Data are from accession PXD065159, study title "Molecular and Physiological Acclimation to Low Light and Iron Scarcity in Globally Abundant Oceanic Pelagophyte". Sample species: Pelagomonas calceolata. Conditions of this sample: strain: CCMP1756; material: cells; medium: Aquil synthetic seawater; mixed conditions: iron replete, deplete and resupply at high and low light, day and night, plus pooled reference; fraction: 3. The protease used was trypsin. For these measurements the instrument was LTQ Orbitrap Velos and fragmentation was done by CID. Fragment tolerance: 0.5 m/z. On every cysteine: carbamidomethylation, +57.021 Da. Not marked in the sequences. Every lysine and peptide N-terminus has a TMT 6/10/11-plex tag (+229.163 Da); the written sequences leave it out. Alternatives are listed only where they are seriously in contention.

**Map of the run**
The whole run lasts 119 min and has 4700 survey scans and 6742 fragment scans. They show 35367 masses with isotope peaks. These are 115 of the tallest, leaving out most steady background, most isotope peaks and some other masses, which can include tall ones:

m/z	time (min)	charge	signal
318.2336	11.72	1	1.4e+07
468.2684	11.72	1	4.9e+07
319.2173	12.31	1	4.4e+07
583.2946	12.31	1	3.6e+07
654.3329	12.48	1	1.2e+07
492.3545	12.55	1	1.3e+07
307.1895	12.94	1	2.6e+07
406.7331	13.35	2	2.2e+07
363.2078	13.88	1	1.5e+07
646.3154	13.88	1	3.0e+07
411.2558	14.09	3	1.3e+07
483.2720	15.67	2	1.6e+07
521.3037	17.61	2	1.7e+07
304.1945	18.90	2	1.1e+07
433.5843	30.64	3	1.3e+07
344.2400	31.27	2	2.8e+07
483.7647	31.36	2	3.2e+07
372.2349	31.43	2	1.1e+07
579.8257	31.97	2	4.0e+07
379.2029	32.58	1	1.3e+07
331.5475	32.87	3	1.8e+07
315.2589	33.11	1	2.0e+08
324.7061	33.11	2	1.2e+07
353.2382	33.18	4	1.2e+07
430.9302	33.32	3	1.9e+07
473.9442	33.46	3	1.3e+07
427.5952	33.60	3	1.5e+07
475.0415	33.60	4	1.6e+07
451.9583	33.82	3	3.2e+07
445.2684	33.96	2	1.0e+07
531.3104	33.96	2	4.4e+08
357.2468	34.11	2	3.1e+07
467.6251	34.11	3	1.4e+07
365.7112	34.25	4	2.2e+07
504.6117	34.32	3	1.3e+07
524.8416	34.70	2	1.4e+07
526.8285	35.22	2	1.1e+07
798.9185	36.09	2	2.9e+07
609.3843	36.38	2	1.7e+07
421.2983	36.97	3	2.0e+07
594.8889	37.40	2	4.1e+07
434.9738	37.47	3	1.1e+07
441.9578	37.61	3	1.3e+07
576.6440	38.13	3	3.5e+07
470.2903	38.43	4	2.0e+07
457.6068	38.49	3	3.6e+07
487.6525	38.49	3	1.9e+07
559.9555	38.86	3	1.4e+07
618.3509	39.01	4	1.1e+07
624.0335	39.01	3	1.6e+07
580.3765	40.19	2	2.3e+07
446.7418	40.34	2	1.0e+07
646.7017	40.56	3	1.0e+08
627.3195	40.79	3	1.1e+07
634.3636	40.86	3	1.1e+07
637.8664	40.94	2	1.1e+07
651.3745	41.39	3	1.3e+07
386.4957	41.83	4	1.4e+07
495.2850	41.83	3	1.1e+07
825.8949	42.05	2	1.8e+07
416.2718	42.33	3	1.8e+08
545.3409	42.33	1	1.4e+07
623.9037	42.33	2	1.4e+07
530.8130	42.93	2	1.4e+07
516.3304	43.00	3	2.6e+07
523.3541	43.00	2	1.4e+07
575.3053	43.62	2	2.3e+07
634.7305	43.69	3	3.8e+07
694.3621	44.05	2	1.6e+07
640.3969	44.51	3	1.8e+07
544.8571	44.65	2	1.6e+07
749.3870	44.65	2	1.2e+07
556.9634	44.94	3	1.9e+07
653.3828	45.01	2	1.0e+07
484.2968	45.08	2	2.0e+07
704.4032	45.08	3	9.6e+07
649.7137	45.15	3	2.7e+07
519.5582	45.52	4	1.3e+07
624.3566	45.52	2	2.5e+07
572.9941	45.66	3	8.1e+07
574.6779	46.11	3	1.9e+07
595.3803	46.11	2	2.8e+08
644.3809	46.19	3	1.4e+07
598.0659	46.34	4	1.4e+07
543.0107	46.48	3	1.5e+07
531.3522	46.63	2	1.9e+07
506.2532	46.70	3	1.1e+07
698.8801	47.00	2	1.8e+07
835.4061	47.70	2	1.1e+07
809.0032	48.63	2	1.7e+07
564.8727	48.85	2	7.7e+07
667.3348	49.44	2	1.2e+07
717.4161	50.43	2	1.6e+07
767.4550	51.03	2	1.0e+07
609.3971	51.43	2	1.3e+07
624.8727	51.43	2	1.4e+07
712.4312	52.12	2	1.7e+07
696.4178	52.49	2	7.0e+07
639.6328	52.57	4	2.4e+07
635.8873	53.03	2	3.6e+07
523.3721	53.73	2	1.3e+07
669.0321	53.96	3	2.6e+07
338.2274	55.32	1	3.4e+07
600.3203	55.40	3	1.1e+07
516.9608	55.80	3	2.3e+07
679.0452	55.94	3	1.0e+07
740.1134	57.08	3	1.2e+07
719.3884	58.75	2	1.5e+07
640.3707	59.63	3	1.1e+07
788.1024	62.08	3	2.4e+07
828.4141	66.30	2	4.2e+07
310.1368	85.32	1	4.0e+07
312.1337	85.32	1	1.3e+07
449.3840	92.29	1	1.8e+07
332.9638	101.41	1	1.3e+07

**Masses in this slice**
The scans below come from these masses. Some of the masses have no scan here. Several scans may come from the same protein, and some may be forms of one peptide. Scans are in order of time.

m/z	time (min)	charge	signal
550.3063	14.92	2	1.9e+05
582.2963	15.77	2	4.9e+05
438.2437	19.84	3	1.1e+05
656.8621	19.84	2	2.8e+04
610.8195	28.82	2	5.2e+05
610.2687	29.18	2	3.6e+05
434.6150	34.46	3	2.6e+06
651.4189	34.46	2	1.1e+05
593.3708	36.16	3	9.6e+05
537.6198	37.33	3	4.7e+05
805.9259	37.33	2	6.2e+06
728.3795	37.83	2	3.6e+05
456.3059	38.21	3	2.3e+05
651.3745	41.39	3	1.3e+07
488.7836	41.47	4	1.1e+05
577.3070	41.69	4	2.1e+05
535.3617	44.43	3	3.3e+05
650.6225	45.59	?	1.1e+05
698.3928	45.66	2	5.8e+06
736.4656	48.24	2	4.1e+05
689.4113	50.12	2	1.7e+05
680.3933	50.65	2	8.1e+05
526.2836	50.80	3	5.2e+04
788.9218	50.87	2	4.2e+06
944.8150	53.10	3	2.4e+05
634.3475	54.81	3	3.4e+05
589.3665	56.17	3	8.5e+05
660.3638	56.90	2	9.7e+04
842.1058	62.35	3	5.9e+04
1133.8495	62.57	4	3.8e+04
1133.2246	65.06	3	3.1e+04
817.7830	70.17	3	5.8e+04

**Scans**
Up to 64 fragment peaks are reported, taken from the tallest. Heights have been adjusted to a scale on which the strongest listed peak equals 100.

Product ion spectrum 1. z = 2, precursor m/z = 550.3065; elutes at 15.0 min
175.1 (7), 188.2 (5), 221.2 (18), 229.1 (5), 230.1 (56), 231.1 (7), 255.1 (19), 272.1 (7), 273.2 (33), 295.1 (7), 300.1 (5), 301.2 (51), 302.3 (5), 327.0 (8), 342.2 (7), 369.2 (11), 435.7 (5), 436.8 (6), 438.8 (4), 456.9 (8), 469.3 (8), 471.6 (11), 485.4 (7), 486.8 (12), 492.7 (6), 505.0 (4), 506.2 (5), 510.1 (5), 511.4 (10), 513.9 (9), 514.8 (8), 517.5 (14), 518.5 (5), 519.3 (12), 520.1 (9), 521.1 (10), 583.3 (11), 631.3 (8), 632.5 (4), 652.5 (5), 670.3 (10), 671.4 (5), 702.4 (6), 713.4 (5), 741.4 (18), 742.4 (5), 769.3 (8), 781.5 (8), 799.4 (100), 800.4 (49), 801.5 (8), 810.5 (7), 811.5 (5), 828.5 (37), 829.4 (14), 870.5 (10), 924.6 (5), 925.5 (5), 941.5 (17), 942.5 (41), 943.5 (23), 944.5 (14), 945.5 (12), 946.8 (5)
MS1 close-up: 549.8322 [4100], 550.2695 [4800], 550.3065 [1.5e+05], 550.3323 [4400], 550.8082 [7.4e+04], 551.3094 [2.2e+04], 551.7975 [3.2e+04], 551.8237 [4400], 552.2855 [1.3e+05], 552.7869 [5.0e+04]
What each peak is: y1 +R at 175.1, y2 +P at 272.1, y6 at 631.3, y7 +A at 702.4, y8 +P at 799.4, b1 +A at 301.2, b3 +PA at 469.3, b4 +N at 583.3, b5 +S at 670.3, b6 +A at 741.4, b7 +S at 828.5, b8 +P at 925.5, y2-NH3 at 255.1, y3-NH3 at 342.2, b5-H2O at 652.5, b7-H2O at 810.5, a1 at 273.2, a6 at 713.4, b5 M+1 at 671.4, b6 M+1 at 742.4, y8 M+1 at 800.4, b7 M+1 at 829.4
ID: APANSASPR
Match probability: 0.99

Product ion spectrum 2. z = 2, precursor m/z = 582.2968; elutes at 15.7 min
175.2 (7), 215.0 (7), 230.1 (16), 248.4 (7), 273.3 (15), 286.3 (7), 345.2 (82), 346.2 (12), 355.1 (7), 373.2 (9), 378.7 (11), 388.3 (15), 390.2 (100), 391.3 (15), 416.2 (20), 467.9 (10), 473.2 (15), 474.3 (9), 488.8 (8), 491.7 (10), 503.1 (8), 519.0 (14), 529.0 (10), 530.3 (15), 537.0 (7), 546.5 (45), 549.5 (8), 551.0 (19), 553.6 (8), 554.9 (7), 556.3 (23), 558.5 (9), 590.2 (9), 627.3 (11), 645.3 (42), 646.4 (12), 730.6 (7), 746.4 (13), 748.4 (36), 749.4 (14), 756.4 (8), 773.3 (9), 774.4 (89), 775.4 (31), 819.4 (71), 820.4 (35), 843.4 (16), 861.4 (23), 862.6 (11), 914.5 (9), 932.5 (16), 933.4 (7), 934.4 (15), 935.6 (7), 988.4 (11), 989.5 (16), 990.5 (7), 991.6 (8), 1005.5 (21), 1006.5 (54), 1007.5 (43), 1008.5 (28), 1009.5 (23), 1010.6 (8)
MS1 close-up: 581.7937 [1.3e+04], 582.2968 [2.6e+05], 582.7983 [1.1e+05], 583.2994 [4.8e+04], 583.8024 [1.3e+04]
What each peak is: y1 +R at 175.2, y4 +SAG at 390.2, y6 +AE at 590.2, y8 +GT at 748.4, y9 +A at 819.4, b1 +D at 345.2, b2 +A at 416.2, b3 +G at 473.2, b5 +TA at 645.3, b6 +E at 774.4, b7 +S at 861.4, b8 +A at 932.5, b9 +G at 989.5, y3-NH3 at 286.3, y4-NH3 at 373.2, b4-H2O at 556.3, b5-H2O at 627.3, b6-H2O at 756.4, b7-H2O at 843.4, b8-H2O at 914.5, a2 at 388.3, a6 at 746.4, y4 M+1 at 391.3, b5 M+1 at 646.4, y8 M+1 at 749.4, b6 M+1 at 775.4, y9 M+1 at 820.4, b8 M+1 at 933.4, b9 M+1 at 990.5
ID: DAGTAESAGR
Match probability: 0.99

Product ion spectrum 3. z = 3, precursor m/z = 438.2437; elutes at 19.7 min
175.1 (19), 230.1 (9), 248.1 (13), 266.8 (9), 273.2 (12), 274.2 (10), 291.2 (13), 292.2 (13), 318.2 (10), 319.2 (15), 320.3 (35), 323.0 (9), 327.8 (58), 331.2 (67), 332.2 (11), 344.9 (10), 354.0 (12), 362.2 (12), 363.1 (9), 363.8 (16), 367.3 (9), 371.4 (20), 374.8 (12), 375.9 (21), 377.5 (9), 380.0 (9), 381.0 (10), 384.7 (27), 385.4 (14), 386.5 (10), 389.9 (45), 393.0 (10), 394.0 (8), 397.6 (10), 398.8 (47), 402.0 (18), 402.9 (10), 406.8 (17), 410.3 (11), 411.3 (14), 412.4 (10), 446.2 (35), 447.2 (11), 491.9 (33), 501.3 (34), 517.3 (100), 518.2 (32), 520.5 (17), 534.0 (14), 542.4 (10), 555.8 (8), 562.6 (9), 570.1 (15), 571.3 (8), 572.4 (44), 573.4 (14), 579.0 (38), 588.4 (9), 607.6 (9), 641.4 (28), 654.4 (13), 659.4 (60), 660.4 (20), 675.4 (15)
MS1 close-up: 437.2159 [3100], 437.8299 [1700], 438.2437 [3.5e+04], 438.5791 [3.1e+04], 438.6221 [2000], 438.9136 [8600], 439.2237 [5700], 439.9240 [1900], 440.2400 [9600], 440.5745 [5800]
What each peak is: y1 +R at 175.1, y2 +V at 274.2, y4 +DG at 446.2, y5 +A at 517.3, y6 +H at 654.4, y6++ at 327.8, y7++ +S at 371.4, y8++ +A at 406.8, b3 +TVA at 501.3, b4 +A at 572.4, b5 +S at 659.4, b6++ +H at 398.8, b9++ +ADG at 520.5, b10++ +V at 570.1, b6-H2O++ at 389.9, y3 or b1 at 331.2, y10++ or b8++ at 491.9, y4 M+1 at 447.2, y5 M+1 at 518.2, b4 M+1 at 573.4, b5 M+1 at 660.4
ID: TVAASHADGVR
Match probability: 0.99

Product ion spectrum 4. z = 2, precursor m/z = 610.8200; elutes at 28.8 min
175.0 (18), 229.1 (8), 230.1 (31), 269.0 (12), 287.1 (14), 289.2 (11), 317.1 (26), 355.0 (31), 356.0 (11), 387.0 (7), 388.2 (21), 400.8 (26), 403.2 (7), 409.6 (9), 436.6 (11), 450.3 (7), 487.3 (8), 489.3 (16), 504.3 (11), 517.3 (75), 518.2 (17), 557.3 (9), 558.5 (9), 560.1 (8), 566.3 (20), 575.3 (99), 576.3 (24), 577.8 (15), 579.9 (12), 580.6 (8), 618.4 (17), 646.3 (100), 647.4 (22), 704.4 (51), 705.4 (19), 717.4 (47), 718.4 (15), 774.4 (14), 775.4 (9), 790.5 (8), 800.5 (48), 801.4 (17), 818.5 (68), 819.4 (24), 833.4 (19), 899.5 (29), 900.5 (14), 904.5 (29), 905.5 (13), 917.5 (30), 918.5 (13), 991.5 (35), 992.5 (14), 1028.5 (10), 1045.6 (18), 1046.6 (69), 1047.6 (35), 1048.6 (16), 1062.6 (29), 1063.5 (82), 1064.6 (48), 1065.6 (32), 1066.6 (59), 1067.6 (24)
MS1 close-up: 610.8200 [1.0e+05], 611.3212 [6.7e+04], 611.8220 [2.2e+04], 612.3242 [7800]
What each peak is: y1 +R at 175.0, y3 +VE at 403.2, y4 +T at 504.3, y5 +A at 575.3, y6 +E at 704.4, y7 +E at 833.4, y8 +A at 904.5, b1 +S at 317.1, b2 +A at 388.2, b3 +E at 517.3, b4 +E at 646.3, b5 +A at 717.4, b6 +T at 818.5, b7 +V at 917.5, b8 +E at 1046.6, y4-NH3 at 487.3, y5-H2O at 557.3, b7-H2O at 899.5, b8-H2O at 1028.5, a1 at 289.2, a3 at 489.3, a4 at 618.4, a6 at 790.5, b3 M+1 at 518.2, y5 M+1 at 576.3, b4 M+1 at 647.4, y6 M+1 at 705.4, b5 M+1 at 718.4, b6 M+1 at 819.4, b7-H2O M+1 at 900.5, y8 M+1 at 905.5, b7 M+1 at 918.5, b8 M+1 at 1047.6
ID: SAEEATVER
Match probability: 0.99

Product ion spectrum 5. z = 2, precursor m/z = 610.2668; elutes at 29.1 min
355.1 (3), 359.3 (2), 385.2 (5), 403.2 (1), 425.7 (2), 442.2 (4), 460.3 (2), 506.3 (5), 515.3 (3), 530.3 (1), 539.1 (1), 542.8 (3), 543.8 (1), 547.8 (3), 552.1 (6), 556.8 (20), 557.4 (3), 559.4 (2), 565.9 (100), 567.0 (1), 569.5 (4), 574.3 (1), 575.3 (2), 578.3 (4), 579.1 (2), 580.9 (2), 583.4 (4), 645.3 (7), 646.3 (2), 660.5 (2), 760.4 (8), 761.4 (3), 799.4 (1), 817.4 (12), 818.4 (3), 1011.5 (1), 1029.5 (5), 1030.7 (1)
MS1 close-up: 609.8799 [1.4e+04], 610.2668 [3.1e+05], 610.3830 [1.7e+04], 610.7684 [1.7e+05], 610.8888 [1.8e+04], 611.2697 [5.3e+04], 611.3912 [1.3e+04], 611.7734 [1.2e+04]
What each peak is: y4 at 403.2, y6 +DG at 575.3, b5 at 645.3, b6 +D at 760.4, b7 +G at 817.4, b9 +PD at 1029.5, y4-H2O at 385.2, y5-H2O at 442.2, y6-H2O at 557.4, b5 M+1 at 646.3, b6 M+1 at 761.4, b7 M+1 at 818.4
ID: EGGGDDGPDTA
Match probability: 0.98

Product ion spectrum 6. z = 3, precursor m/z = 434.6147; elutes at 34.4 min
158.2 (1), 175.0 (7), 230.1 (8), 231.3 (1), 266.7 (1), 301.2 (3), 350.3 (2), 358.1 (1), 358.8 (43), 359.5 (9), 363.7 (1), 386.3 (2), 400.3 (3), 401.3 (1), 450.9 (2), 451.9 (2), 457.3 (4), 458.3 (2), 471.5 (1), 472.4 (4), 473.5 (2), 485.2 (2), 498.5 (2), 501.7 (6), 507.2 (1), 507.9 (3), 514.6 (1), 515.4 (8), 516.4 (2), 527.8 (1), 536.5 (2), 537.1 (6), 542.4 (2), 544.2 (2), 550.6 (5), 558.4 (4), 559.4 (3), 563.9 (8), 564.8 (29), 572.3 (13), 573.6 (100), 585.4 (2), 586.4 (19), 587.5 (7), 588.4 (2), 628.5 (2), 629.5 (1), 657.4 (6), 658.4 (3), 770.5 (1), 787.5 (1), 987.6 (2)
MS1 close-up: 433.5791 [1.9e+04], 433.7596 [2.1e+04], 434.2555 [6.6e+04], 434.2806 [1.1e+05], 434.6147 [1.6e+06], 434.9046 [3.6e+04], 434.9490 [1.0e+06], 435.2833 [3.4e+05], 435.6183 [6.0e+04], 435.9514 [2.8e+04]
What each peak is: y1 +R at 175.0, y4++ +AIK at 358.8, y6++ +GE at 451.9, b1 +A at 301.2, b2 +V at 400.3, b3 +G at 457.3, b4 +E at 586.4, b5 +A at 657.4, b6 +I at 770.5, b7++ +K at 564.8, y2-NH3 at 515.4, y3-NH3 at 628.5, b2 M+1 at 401.3, b3 M+1 at 458.3, y2-NH3 M+1 at 516.4, b4 M+1 at 587.5
ID: AVGEAIKR
Match probability: 0.95

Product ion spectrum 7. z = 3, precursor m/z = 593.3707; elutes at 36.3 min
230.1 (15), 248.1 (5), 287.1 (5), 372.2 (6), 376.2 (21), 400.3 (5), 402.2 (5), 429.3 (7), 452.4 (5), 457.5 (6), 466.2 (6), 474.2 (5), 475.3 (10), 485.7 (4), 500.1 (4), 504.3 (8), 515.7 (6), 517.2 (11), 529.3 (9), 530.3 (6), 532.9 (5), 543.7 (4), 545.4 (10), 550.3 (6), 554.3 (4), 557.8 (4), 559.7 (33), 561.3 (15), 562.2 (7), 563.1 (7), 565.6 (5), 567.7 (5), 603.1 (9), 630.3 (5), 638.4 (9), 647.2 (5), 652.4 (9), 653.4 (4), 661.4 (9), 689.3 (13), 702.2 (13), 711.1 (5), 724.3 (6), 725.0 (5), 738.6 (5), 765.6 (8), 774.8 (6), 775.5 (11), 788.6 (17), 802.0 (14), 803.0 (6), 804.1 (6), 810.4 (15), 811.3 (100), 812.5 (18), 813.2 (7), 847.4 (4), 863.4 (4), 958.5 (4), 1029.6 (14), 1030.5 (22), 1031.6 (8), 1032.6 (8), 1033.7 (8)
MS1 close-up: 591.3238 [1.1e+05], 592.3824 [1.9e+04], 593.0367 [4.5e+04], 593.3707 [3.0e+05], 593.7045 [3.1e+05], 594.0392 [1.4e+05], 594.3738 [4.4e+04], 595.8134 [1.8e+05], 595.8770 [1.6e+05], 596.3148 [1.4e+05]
What each peak is: y1 +K at 376.2, y2 +V at 475.3, y4 +SV at 661.4, y6 +GE at 847.4, y8++ +AK at 638.4, y9++ +T at 689.3, b2 +TA at 402.2, b7++ at 559.7, b9++ +SV at 652.4, b10++ +V at 702.2, y7++ or b8++ at 603.1
ID: TATAKGESVVK
Match probability: 0.99

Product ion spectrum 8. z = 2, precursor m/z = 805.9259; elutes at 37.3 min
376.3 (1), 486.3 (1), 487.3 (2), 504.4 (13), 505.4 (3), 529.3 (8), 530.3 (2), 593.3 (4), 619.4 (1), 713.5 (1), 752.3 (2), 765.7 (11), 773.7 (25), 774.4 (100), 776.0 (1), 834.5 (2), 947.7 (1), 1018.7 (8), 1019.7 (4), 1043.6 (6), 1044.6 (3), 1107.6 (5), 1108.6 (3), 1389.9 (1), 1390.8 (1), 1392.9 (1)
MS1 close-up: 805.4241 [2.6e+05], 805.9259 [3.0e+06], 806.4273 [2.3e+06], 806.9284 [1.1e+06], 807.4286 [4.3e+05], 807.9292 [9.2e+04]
What each peak is: y1 +K at 376.3, y2 +Q at 504.4, y3 +D at 619.4, y5 +NT at 834.5, y7 +AL at 1018.7, b3 +TM[+15.9949]D at 593.3, b8 at 1107.6, y2-H2O at 486.3, y2-NH3 at 487.3, y2 M+1 at 505.4, y7 M+1 at 1019.7, b8 M+1 at 1108.6
ID: TM[+15.9949]DALNTDQK
Match probability: 0.90

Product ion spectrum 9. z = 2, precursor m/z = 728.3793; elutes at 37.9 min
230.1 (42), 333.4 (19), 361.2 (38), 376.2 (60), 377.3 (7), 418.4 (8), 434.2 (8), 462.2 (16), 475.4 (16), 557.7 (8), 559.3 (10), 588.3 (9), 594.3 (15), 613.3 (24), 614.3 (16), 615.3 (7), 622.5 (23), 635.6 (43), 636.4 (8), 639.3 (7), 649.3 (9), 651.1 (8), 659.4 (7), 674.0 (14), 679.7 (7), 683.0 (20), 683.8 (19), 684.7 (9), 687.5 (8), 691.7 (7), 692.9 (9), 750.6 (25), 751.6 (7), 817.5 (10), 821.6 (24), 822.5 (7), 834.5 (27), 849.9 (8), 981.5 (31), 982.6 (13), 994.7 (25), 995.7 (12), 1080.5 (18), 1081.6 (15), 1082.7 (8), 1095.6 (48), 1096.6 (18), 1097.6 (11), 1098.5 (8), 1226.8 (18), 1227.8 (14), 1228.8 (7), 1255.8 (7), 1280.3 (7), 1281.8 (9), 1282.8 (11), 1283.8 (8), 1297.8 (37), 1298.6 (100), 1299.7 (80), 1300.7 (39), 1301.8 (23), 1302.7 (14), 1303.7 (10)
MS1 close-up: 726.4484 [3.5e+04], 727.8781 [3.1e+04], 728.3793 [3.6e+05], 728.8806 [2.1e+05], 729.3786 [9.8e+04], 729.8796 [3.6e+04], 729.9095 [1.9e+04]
What each peak is: y1 +K at 376.2, y2 +V at 475.4, y3 +C at 635.6, y5 +QA at 834.5, y6 +C at 994.7, y7 +T at 1095.6, b1 +M at 361.2, b2 +T at 462.2, b3 +C at 622.5, b4 +Q at 750.6, b5 +A at 821.6, b6 +C at 981.5, b7 +V at 1080.5, y5-NH3 at 817.5, a1 at 333.4, a2 at 434.2, a3 at 594.3, y1 M+1 at 377.3, y3 M+1 at 636.4, b4 M+1 at 751.6, b5 M+1 at 822.5, b6 M+1 at 982.6, y6 M+1 at 995.7, b7 M+1 at 1081.6, y7 M+1 at 1096.6
ID: MTCQACVK
Match probability: 0.99

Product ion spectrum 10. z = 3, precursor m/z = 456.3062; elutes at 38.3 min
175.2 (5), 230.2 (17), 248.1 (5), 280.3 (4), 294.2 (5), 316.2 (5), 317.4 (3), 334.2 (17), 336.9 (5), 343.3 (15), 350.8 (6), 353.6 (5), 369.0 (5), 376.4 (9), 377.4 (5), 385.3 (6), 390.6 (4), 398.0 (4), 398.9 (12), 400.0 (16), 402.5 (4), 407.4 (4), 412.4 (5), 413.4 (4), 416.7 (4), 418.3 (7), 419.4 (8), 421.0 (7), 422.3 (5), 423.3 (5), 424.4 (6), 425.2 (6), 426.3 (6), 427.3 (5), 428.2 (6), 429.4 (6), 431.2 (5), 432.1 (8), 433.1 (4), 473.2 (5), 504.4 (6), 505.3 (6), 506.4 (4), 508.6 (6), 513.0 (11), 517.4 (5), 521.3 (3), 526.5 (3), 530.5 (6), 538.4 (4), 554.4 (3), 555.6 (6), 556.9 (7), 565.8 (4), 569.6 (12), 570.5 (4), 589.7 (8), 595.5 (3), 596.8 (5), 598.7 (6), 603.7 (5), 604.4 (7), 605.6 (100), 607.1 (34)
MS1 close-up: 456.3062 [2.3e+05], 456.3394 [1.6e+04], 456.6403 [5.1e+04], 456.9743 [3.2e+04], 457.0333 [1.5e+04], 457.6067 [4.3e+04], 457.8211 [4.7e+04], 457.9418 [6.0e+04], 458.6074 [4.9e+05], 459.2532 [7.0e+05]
What each peak is: none made
ID: no peptide assigned

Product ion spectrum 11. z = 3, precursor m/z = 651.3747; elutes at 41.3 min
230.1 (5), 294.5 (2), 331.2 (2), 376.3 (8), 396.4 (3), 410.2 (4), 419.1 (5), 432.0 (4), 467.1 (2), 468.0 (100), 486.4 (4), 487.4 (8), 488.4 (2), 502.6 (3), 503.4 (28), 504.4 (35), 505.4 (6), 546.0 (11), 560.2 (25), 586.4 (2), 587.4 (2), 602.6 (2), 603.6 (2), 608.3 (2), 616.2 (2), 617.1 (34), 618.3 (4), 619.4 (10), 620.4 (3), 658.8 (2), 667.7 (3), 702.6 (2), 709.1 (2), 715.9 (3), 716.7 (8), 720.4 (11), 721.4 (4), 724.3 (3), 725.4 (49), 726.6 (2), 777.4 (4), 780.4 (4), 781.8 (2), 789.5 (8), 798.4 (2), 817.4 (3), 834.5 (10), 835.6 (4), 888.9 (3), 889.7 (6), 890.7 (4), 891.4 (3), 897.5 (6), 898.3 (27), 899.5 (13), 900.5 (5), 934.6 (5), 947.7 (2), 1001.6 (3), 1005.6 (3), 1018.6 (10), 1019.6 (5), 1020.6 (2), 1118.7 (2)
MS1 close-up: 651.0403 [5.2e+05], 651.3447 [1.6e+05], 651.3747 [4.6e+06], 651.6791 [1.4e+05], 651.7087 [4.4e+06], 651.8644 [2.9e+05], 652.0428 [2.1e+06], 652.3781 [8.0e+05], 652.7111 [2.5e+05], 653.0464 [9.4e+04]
Against scan 8, this peptide measures about 341.27 Da heavier. The peaks in common include scan 8's y1, y2, y3, y5 and y7. Shifted by that mass: that scan's b3 to 934.6 (b4 here).
What each peak is: y1 +K at 376.3, y2 +Q at 504.4, y3 +D at 619.4, y4 +T at 720.4, y5 +N at 834.5, y6 +L at 947.7, y7 +A at 1018.6, b1 +K at 587.4, b4 +TMD at 934.6, b4++ at 468.0, b5 +A at 1005.6, b5++ at 503.4, b6 +L at 1118.7, b6++ at 560.2, b7++ +N at 617.1, b8++ +T at 667.7, b9++ +D at 725.4, y2-H2O at 486.4, y2-NH3 at 487.4, y5-NH3 at 817.4, y7-NH3 at 1001.6, b9-H2O++ at 715.9, y2-NH3 M+1 at 488.4, y2 M+1 at 505.4, y3 M+1 at 620.4, y4 M+1 at 721.4, y5 M+1 at 835.6, y7 M+1 at 1019.6
ID: KTMDALNTDQK
Match probability: 0.99

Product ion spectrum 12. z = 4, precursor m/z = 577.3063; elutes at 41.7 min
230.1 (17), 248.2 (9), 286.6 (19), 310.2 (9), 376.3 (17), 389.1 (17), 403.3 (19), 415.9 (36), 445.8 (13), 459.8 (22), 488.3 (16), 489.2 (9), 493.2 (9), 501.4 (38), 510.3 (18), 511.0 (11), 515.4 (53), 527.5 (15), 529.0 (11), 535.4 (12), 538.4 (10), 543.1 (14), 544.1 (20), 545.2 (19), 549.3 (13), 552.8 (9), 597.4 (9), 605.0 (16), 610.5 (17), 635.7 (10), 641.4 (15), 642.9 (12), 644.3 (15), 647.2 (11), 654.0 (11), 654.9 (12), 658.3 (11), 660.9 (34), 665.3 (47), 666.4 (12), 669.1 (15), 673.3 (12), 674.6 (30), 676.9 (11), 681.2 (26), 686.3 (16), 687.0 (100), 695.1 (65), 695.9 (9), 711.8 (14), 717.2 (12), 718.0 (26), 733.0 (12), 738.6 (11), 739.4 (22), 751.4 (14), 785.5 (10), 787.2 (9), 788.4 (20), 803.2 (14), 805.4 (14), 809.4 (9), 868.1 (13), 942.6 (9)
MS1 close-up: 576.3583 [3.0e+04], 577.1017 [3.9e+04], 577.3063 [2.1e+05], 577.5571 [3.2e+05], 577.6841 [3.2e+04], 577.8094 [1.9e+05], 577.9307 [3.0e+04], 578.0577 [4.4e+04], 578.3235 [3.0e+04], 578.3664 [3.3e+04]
What each peak is: y6++ at 415.9, y10++ at 644.3, y11++ +T at 695.1, y12++ +I at 751.4, y12+++ at 501.4, b5 at 658.3, b6 +F at 805.4, b6++ at 403.3, b7++ +I at 459.8, b8++ +T at 510.3, b10++ +EA at 610.5, b11++ +Q at 674.6, b14++ +EEE at 868.1, b11-H2O++ at 665.3, b5-NH3 or y17+++ at 641.4
ID: RASGGFITEAQEEEIRQR
Match probability: 0.99

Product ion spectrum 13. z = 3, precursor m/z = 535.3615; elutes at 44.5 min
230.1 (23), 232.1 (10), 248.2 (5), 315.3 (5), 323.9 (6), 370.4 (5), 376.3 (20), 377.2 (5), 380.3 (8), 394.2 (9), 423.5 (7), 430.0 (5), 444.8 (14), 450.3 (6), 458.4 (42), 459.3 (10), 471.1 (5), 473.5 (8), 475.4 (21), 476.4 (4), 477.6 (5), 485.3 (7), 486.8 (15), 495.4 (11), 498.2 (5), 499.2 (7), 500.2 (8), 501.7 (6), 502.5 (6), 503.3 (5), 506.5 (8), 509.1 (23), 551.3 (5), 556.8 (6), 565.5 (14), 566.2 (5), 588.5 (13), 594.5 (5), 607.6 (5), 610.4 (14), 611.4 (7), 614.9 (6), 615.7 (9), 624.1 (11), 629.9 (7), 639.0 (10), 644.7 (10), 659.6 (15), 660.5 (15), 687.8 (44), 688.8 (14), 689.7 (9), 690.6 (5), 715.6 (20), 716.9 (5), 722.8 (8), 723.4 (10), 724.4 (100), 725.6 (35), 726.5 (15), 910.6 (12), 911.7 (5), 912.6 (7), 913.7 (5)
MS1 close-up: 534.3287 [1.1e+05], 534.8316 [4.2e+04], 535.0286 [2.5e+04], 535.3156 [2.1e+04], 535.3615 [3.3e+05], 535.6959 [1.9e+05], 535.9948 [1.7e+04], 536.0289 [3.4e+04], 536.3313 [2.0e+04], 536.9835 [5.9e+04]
What each peak is: y1 +K at 376.3, y2 +V at 475.4, y3 +I at 588.5, y7++ at 644.7, b4++ at 458.4, b5++ +T at 509.1, b6++ +I at 565.5, y1 M+1 at 377.2, y2 M+1 at 476.4
ID: SKLQTIVK
Match probability: 0.90

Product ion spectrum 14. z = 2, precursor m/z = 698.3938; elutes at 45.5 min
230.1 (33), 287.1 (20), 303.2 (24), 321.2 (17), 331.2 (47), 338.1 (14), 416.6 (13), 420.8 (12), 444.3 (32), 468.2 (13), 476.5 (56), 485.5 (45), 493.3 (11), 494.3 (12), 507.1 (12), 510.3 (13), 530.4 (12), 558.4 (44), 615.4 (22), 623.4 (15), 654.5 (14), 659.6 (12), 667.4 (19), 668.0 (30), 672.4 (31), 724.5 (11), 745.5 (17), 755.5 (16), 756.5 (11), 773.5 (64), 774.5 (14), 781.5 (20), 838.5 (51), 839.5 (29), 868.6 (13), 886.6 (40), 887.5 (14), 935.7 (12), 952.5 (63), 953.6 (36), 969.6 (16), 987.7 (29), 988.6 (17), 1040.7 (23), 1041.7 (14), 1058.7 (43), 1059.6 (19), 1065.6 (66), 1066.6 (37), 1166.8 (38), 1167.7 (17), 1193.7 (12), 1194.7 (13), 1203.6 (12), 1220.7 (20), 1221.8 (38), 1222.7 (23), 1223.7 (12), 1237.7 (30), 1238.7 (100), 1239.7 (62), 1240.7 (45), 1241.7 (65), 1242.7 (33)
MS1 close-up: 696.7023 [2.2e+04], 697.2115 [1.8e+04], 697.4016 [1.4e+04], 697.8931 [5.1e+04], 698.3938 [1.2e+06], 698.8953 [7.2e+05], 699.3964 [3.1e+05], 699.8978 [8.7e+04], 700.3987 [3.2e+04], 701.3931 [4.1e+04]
What each peak is: y2 +YR at 338.1, y4 +TA at 510.3, y5 +L at 623.4, y6 +T at 724.5, y7 +G at 781.5, y8 +G at 838.5, y9 +N at 952.5, y10 +L at 1065.6, b1 +T at 331.2, b2 +L at 444.3, b3 +N at 558.4, b4 +G at 615.4, b5 +G at 672.4, b6 +T at 773.5, b7 +L at 886.6, b8 +T at 987.7, b9 +A at 1058.7, b10 +Y at 1221.8, y2-NH3 at 321.2, y4-NH3 at 493.3, b5-H2O at 654.5, b6-H2O at 755.5, b7-H2O at 868.6, b8-H2O at 969.6, b9-H2O at 1040.7, a3 at 530.4, a10 at 1193.7, b6 M+1 at 774.5, y8 M+1 at 839.5, b7 M+1 at 887.5, y9 M+1 at 953.6, b8 M+1 at 988.6, b9-H2O M+1 at 1041.7, b9 M+1 at 1059.6, y10 M+1 at 1066.6, b10 M+1 at 1222.7
ID: TLNGGTLTAYR
Match probability: 0.99

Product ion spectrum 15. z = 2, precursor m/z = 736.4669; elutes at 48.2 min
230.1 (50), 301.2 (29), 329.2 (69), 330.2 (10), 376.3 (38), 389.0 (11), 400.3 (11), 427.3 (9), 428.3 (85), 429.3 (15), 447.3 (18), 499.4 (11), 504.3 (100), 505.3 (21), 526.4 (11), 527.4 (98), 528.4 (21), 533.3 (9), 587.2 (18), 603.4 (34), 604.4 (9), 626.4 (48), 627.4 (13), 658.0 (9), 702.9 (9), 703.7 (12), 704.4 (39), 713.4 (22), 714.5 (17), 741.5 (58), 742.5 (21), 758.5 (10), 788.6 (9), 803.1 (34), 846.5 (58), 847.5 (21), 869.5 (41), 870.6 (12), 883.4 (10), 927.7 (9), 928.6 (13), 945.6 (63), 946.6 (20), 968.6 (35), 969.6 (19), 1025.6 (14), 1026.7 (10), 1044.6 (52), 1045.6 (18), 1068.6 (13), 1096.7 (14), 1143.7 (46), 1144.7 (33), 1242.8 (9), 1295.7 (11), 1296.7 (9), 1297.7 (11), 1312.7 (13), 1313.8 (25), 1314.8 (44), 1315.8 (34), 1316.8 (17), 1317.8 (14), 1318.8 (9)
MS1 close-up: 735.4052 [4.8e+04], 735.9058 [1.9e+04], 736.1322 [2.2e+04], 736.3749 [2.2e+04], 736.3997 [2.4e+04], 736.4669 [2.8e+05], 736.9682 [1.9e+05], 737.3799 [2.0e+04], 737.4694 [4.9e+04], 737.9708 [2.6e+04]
What each peak is: y1 +K at 376.3, y2 +A at 447.3, y3 +G at 504.3, y4 +V at 603.4, y6 +DQ at 846.5, y7 +V at 945.6, y8 +V at 1044.6, y9 +V at 1143.7, b1 +V at 329.2, b2 +V at 428.3, b3 +V at 527.4, b4 +V at 626.4, b5 +D at 741.5, b6 +Q at 869.5, b7 +V at 968.6, b8 +G at 1025.6, b9 +A at 1096.7, a1 at 301.2, a2 at 400.3, a3 at 499.4, a5 or y5-H2O at 713.4, y3 M+1 at 505.3, b3 M+1 at 528.4, y4 M+1 at 604.4, b4 M+1 at 627.4, b5 M+1 at 742.5, y6 M+1 at 847.5, b6 M+1 at 870.6, y7 M+1 at 946.6, b7 M+1 at 969.6, y8 M+1 at 1045.6, y9 M+1 at 1144.7
ID: VVVVDQVGAK
Match probability: 0.99

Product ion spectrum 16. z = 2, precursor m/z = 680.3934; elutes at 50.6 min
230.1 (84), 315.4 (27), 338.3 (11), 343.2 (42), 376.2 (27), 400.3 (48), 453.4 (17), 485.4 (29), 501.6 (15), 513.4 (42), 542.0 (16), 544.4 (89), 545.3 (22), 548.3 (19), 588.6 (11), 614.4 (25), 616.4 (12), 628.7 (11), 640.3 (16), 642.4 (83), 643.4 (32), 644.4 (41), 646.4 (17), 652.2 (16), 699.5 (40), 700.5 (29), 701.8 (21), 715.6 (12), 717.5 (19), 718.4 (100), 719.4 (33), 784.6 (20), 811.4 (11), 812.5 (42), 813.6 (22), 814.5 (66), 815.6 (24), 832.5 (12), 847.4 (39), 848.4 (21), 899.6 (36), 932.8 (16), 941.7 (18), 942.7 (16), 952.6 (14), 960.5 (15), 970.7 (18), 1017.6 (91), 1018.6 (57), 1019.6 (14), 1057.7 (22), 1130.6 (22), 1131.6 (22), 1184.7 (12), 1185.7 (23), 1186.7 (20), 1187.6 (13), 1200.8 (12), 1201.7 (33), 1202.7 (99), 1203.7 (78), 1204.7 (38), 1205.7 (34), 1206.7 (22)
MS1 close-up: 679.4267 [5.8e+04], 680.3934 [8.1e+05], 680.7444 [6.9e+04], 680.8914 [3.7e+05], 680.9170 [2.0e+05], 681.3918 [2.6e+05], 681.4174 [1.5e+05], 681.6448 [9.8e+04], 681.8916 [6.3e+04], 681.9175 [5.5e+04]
What each peak is: y5 at 548.3, y7 +GL at 718.4, y8 +E at 847.4, y9 +L at 960.5, y10 +G at 1017.6, b1 +I at 343.2, b2 +G at 400.3, b3 +L at 513.4, b4 +E at 642.4, b5 +G at 699.5, b6 +L at 812.5, b7 +S at 899.6, b8 +A at 970.7, b9 +S at 1057.7, b10 +Q at 1185.7, b8-H2O at 952.6, a3 at 485.4, a4 at 614.4, b4 M+1 at 643.4, y7 M+1 at 719.4, b6 M+1 at 813.6, y8 M+1 at 848.4, y10 M+1 at 1018.6, b10 M+1 at 1186.7
ID: IGLEGLSASQR
Match probability: 0.99

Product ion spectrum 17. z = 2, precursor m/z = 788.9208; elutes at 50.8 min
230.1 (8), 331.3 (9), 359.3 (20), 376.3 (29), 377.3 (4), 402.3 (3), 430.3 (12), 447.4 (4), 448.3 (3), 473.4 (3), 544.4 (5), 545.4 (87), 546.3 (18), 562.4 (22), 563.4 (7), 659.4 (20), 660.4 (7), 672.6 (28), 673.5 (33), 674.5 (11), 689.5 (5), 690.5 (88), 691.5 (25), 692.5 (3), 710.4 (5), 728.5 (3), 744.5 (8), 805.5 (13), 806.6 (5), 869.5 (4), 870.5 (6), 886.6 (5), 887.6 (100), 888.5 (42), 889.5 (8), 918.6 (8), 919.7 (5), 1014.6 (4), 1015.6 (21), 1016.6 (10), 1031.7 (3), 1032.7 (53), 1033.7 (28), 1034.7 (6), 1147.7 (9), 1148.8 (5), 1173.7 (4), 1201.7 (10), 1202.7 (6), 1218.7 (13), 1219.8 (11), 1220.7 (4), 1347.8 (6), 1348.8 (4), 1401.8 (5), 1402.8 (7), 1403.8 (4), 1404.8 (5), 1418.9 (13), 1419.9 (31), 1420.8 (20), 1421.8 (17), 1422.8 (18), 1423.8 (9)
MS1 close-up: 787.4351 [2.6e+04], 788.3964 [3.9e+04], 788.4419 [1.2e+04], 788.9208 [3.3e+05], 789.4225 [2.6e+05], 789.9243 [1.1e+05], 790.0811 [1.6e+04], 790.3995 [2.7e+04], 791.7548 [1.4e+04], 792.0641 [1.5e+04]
What each peak is: y1 +K at 376.3, y2 +W at 562.4, y3 +Q at 690.5, y4 +D at 805.5, y5 +L at 918.6, y6 +N at 1032.7, y7 +D at 1147.7, y8 +A at 1218.7, b1 +E at 359.3, b2 +A at 430.3, b3 +D at 545.4, b4 +N at 659.4, b6 +LD at 887.6, b8 +QW at 1201.7, y2-H2O at 544.4, y3-H2O at 672.6, y3-NH3 at 673.5, y6-H2O at 1014.6, b6-H2O at 869.5, b6-NH3 at 870.5, a1 at 331.3, a2 at 402.3, a5 at 744.5, a8 at 1173.7, b7 or y6-NH3 at 1015.6, y1 M+1 at 377.3, b3 M+1 at 546.3, y2 M+1 at 563.4, b4 M+1 at 660.4, y3-NH3 M+1 at 674.5, y3 M+1 at 691.5, y4 M+1 at 806.6, b6 M+1 at 888.5, y5 M+1 at 919.7, y6 M+1 at 1033.7, y7 M+1 at 1148.8, b8 M+1 at 1202.7, y8 M+1 at 1219.8
ID: EADNLDQWK
Match probability: 0.99

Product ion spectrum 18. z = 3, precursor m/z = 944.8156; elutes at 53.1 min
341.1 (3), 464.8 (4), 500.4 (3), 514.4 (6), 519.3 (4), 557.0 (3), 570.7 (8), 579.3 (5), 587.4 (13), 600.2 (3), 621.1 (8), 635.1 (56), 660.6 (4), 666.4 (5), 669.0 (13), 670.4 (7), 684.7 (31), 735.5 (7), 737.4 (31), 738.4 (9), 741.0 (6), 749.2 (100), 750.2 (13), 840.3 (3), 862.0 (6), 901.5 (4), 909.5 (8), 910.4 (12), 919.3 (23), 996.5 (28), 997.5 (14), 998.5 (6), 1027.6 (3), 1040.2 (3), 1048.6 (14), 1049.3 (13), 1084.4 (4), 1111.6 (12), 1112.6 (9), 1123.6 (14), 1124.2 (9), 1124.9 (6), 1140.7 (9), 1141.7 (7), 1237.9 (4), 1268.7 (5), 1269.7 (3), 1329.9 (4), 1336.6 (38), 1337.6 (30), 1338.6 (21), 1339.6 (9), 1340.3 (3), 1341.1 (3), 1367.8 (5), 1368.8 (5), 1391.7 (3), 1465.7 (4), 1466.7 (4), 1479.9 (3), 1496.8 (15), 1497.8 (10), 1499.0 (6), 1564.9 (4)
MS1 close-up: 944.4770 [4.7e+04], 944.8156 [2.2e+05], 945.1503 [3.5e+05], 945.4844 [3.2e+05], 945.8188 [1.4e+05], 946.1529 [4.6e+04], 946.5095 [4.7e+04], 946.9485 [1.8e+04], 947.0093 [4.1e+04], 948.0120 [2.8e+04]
What each peak is: y5 at 519.3, y6 +F at 666.4, y7 +A at 737.4, y9 +GD at 909.5, y10 +S at 996.5, y11 +D at 1111.6, y13 +PQ at 1336.6, y13++ at 669.0, y14 +E at 1465.7, y15 +V at 1564.9, y21++ at 1123.6, y23++ +LD at 1237.9, b3 +ELD at 587.4, b7 at 1027.6, b7++ at 514.4, b8 +L at 1140.7, b9 +Q at 1268.7, b9++ at 635.1, b10 +V at 1367.8, b10++ at 684.7, b11 +E at 1496.8, b11++ at 749.2, b14++ +PQD at 919.3, b17++ +SGD at 1048.6, b23++ at 1329.9, b14-H2O++ or b14-NH3++ at 910.4, y7 M+1 at 738.4, y10 M+1 at 997.5, y11 M+1 at 1112.6, b8 M+1 at 1141.7, b9 M+1 at 1269.7, y13 M+1 at 1337.6, b10 M+1 at 1368.8, y14 M+1 at 1466.7, b11 M+1 at 1497.8
ID: ELDRNVALQVEPQDSGDAFTVSGR
Match probability: 0.98

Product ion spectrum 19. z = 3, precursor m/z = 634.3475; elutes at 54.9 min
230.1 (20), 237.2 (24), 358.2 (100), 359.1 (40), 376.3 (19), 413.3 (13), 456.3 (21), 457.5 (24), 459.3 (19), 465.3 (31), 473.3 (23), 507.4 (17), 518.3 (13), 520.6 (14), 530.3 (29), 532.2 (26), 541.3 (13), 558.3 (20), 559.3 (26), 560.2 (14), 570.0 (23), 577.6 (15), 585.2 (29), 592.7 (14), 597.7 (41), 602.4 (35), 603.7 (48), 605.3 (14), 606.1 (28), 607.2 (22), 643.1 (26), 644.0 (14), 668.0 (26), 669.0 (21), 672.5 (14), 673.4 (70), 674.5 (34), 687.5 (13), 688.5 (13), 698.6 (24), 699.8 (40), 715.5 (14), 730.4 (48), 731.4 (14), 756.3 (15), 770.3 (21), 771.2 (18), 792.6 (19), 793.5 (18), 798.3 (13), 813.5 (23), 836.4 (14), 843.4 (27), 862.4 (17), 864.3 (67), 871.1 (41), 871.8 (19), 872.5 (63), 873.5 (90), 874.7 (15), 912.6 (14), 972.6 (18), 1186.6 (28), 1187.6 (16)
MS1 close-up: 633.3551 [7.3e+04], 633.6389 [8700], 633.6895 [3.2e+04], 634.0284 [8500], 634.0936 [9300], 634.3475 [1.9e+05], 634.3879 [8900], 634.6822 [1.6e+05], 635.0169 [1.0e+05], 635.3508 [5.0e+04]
What each peak is: y4 at 473.3, y4++ at 237.2, y5 +E at 602.4, y6 +L at 715.5, y6++ at 358.2, y8++ +VD at 465.3, y12++ at 672.5, b3 +SAA at 459.3, b4 +V at 558.3, b5 +D at 673.4, b6 +G at 730.4, b8 +LE at 972.6, b10 +VD at 1186.6, b15++ at 864.3, y7-NH3 at 813.5, y4-NH3 or y8-H2O++ at 456.3, b5 M+1 at 674.5, b6 M+1 at 731.4, b10 M+1 at 1187.6
ID: SAAVDGLEVDLEAARR
Match probability: 0.99

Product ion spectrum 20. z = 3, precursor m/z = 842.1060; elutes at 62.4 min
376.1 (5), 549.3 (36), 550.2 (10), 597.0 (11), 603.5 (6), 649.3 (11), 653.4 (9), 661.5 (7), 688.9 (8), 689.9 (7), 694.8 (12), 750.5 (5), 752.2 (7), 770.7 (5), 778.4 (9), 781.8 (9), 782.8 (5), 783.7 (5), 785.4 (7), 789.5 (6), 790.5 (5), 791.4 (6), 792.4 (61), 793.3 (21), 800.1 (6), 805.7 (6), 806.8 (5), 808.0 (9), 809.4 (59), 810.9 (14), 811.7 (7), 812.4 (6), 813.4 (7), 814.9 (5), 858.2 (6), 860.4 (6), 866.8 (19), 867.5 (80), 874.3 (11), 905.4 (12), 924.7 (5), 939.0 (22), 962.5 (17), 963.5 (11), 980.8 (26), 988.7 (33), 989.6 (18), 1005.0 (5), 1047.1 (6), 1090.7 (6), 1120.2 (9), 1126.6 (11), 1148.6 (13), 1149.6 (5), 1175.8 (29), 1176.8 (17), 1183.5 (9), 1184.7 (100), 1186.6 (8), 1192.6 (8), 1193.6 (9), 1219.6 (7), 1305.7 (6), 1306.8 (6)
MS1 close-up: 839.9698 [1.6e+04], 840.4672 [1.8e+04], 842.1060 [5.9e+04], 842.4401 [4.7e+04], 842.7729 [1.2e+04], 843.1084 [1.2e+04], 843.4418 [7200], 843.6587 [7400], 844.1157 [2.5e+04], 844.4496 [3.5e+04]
What each peak is: y6 at 649.3, y7 +E at 778.4, y9 +GK at 1192.6, y9++ at 597.0, y10 +L at 1305.7, y10++ at 653.4, y11++ +A at 688.9, y12++ +W at 781.8, y14++ +LG at 867.5, y15++ +D at 924.7, y16++ +Q at 988.7, b3 +GFD at 549.3, b5 +QD at 792.4, b6 +L at 905.4, b7 +G at 962.5, b8 +W at 1148.6, b9 +A at 1219.6, b12++ +LGK at 874.3, b13++ +E at 939.0, b16++ +CSG at 1090.7, b18++ +AV at 1175.8, b3 M+1 at 550.2, b5 M+1 at 793.3, b7 M+1 at 963.5, b8 M+1 at 1149.6, y10 M+1 at 1306.8
ID: GFDQDLGWALGKECSGAVR
Match probability: 0.99

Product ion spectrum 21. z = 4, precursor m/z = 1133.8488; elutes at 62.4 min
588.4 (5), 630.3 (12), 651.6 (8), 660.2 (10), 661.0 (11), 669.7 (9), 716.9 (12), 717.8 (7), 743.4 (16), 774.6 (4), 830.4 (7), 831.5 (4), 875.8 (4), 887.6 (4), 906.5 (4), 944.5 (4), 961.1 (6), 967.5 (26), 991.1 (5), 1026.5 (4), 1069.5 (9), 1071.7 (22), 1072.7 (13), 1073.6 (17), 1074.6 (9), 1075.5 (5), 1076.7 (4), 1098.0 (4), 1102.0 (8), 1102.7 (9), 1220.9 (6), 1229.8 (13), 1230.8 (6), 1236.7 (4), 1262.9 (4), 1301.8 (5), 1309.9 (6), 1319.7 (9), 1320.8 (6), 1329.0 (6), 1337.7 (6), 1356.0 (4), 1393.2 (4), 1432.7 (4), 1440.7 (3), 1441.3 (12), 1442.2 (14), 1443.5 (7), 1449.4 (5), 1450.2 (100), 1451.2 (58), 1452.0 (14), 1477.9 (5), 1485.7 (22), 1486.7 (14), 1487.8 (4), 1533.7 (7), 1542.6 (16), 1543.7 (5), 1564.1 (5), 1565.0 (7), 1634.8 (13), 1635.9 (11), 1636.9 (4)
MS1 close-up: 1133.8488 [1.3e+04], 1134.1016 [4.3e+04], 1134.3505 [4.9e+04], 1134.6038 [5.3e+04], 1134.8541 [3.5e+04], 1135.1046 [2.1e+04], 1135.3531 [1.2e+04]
What each peak is: y3 +VLK at 588.4, y5 +AD at 774.6, y23++ at 1449.4, b4 at 630.3, b5 +L at 743.4, b6 +S at 830.4, b7 +G at 887.6, b8 +G at 944.5, b9 +E at 1073.6, b10 +Y at 1236.7, b11 +T at 1337.7, b14 +LLA at 1634.8, b11-H2O at 1319.7, b12-H2O at 1432.7, b20-H2O++ at 1102.7, b6 M+1 at 831.5, b9 M+1 at 1074.6, b11-H2O M+1 at 1320.8, b14 M+1 at 1635.9
ID: EGVDLSGGEYTLLAPANSAFDKHN[+0.9840]NEVGTPITADVLK as its M+1 isotope
Match probability: 0.35
Alternative assignments: EGVDLSGGEYTLLAPANSAFDKHNN[+0.9840]EVGTPITADVLK as its M+1 isotope (0.35); EGVDLSGGEYTLLAPAN[+0.9840]SAFDKHNNEVGTPITADVLK as its M+1 isotope (0.20)

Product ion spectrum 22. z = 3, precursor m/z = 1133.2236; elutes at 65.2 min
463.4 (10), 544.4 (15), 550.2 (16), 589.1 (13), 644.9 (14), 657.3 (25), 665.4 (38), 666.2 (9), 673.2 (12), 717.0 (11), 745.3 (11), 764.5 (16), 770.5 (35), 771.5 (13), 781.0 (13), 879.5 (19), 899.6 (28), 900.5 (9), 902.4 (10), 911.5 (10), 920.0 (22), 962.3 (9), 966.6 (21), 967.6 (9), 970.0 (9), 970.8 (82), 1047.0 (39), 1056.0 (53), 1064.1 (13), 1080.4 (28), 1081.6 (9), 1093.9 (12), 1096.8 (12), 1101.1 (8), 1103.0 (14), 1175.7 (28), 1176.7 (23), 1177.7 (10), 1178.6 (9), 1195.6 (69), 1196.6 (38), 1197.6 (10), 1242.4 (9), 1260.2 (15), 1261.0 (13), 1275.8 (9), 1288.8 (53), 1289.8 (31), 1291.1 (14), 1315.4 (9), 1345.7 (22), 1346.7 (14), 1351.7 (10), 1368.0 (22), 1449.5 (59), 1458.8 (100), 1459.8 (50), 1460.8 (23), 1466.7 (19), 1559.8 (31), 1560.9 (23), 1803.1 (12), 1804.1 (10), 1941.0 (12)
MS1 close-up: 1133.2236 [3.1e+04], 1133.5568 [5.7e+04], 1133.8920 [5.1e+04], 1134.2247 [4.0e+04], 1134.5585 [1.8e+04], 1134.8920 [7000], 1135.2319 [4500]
What each peak is: y2 +SK at 463.4, y4 +DS at 665.4, y5 +V at 764.5, y6 +D at 879.5, y8 +NS at 1080.4, y9 +D at 1195.6, y11 +GV at 1351.7, y12 +D at 1466.7, y16++ at 920.0, y17++ +T at 970.8, b3 +SNL at 544.4, b4 +L at 657.3, b5 +L at 770.5, b6 +E at 899.6, b8 +M[+15.9949]E at 1175.7, b9 +L at 1288.8, b10 +G at 1345.7, b11 +I at 1458.8, b12 +T at 1559.8, b15++ +GGE at 902.4, b22++ at 1260.2, y7 or b16++ at 966.6, y4 M+1 at 666.2, b5 M+1 at 771.5, b6 M+1 at 900.5, y8 M+1 at 1081.6, y9 M+1 at 1196.6, b9 M+1 at 1289.8, b10 M+1 at 1346.7, b11 M+1 at 1459.8, b12 M+1 at 1560.9
ID: SNLLLEM[+15.9949]ELGITGGEEDGVDNSDVDSSK
Match probability: 0.99

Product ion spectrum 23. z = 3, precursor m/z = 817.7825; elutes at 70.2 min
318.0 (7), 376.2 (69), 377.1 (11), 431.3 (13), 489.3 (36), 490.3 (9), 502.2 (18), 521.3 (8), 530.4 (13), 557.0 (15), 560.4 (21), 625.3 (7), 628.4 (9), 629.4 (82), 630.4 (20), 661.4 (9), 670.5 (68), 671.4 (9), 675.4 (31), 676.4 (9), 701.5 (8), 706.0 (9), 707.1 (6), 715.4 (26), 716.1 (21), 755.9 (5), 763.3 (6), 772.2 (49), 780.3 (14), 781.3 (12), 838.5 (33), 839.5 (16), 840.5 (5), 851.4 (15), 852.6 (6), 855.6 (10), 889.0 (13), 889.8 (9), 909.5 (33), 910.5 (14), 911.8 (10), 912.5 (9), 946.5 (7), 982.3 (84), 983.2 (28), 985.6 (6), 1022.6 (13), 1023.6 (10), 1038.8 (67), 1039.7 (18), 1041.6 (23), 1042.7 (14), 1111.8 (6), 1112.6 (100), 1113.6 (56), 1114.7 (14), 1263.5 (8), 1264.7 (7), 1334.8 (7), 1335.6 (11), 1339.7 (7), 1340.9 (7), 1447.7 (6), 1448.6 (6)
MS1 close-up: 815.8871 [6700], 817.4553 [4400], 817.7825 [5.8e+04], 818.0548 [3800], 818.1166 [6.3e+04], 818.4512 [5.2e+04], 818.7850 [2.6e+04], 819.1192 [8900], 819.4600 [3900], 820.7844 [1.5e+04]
What each peak is: y1 +K at 376.2, y2 +L at 489.3, y3 +A at 560.4, y4 +D at 675.4, y5 +Y at 838.5, y6 +A at 909.5, y7 +I at 1022.6, y10 +PGY at 1339.7, y10++ at 670.5, y11++ +A at 706.0, y14++ +PEW at 911.8, b2 +NS at 431.3, b3 +V at 530.4, b4 +V at 629.4, b7 +PEW at 1041.6, b7++ at 521.3, b8 +A at 1112.6, b8++ at 557.0, b11++ +PGY at 715.4, b12++ +I at 772.2, b14++ +AY at 889.0, b15++ +D at 946.5, b16++ +A at 982.3, b17++ +L at 1038.8, y10-H2O++ at 661.4, a3 at 502.2, y1 M+1 at 377.1, y2 M+1 at 490.3, b4 M+1 at 630.4, y4 M+1 at 676.4, y5 M+1 at 839.5, y6 M+1 at 910.5, y7 M+1 at 1023.6, b7 M+1 at 1042.7, b8 M+1 at 1113.6
ID: NSVVPEWAPGYIAYDALK
Match probability: 0.99

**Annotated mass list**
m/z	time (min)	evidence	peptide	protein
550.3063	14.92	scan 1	APANSASPR	PKD/REJ-like domain-containing protein (A0A8J2SLJ6)
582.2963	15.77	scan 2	DAGTAESAGR	IFT81 calponin homology domain-containing protein (A0A8J2X415)
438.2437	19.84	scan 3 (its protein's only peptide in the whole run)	TVAASHADGVR	Malate dehydrogenase (A0A8J2SMG9) (rests on one peptide)
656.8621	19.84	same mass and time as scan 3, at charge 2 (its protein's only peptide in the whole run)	TVAASHADGVR	Malate dehydrogenase (A0A8J2SMG9) (rests on one peptide)
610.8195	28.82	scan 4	SAEEATVER	fructose-bisphosphate aldolase (A0A8J2X0B5)
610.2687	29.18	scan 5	EGGGDDGPDTA	Adaptor protein ClpS core domain-containing protein (A0A8J2X4A0)
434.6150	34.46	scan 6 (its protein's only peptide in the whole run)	AVGEAIKR	EF-hand domain-containing protein (A0A8J2WX80) (rests on one peptide)
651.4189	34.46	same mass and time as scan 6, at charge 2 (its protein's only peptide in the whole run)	AVGEAIKR	EF-hand domain-containing protein (A0A8J2WX80) (rests on one peptide)
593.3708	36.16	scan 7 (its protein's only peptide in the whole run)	TATAKGESVVK	Septum formation protein Maf (A0A8J2X1D9) (rests on one peptide)
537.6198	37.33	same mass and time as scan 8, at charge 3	TM[+15.9949]DALNTDQK	FAS1 domain-containing protein (A0A8J2SXL5)
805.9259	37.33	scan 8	TM[+15.9949]DALNTDQK	FAS1 domain-containing protein (A0A8J2SXL5)
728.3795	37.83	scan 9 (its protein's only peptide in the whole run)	MTCQACVK	HMA domain-containing protein (A0A8J2WY76) (rests on one peptide)
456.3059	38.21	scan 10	unassigned	-
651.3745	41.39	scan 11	KTMDALNTDQK	FAS1 domain-containing protein (A0A8J2SXL5)
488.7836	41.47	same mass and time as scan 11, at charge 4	KTMDALNTDQK	FAS1 domain-containing protein (A0A8J2SXL5)
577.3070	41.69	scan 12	RASGGFITEAQEEEIRQR	Uncharacterized protein (A0A7S3ZZD4)
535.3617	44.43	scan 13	SKLQTIVK	Adaptor protein ClpS core domain-containing protein (A0A8J2X4A0)
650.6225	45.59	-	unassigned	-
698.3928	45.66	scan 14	TLNGGTLTAYR	FAS1 domain-containing protein (A0A8J2SXL5)
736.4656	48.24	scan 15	VVVVDQVGAK	PKD/REJ-like domain-containing protein (A0A8J2SLJ6)
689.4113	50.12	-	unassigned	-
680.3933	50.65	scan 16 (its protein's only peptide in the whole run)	IGLEGLSASQR	MobA-like NTP transferase domain-containing protein (A0A8J2WW74) (rests on one peptide)
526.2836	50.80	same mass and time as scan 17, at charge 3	EADNLDQWK	Uncharacterized protein (A0A7S3ZZD4)
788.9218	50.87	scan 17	EADNLDQWK	Uncharacterized protein (A0A7S3ZZD4)
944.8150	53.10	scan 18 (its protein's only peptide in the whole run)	ELDRNVALQVEPQDSGDAFTVSGR	Tr-type G domain-containing protein (A0A8J2WJI0) (rests on one peptide)
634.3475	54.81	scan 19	SAAVDGLEVDLEAARR	IFT81 calponin homology domain-containing protein (A0A8J2X415)
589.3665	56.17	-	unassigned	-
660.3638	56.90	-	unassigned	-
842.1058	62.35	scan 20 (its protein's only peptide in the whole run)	GFDQDLGWALGKECSGAVR	BspA family leucine-rich repeat surface protein (A0A7S4A155) (rests on one peptide)
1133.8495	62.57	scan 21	EGVDLSGGEYTLLAPANSAFDKHN[+0.9840]NEVGTPITADVLK as its M+1 isotope (uncertain)	FAS1 domain-containing protein (A0A8J2SXL5)
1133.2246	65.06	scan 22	SNLLLEM[+15.9949]ELGITGGEEDGVDNSDVDSSK	fructose-bisphosphate aldolase (A0A8J2X0B5)
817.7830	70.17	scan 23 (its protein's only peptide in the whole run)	NSVVPEWAPGYIAYDALK	ribose-phosphate diphosphokinase (A0A7S4E8V7) (rests on one peptide)

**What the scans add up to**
- Scans 1 and 15: 2 peptides of PKD/REJ-like domain-containing protein (PECAL_3P26910, A0A8J2SLJ6). These scans cover residues 54-62 and 1857-1866 of its 3554 residues.
- Scans 2 and 19: 2 peptides of IFT81 calponin homology domain-containing protein (PECAL_4P08300, A0A8J2X415). These scans cover residues 54-63 and 353-368 of its 672 residues.
- Scans 4 and 22: 2 peptides of fructose-bisphosphate aldolase (PECAL_4P05500, A0A8J2X0B5). These scans cover residues 226-253 and 407-415 of its 429 residues.
- Scans 5 and 13: 2 peptides of Adaptor protein ClpS core domain-containing protein (PECAL_6P01890, A0A8J2X4A0). These scans cover residues 44-51 and 151-161 of its 161 residues.
- Scans 8, 11, 14 and 21: 4 peptides of FAS1 domain-containing protein (PECAL_5P12250, A0A8J2SXL5). These scans cover residues 168-204 and 212-233 of its 285 residues.
- Scans 12 and 17: 2 peptides of Uncharacterized protein (PCAL00307_LOCUS14305, A0A7S3ZZD4). These scans cover residues 112-129 and 148-156 of its 294 residues.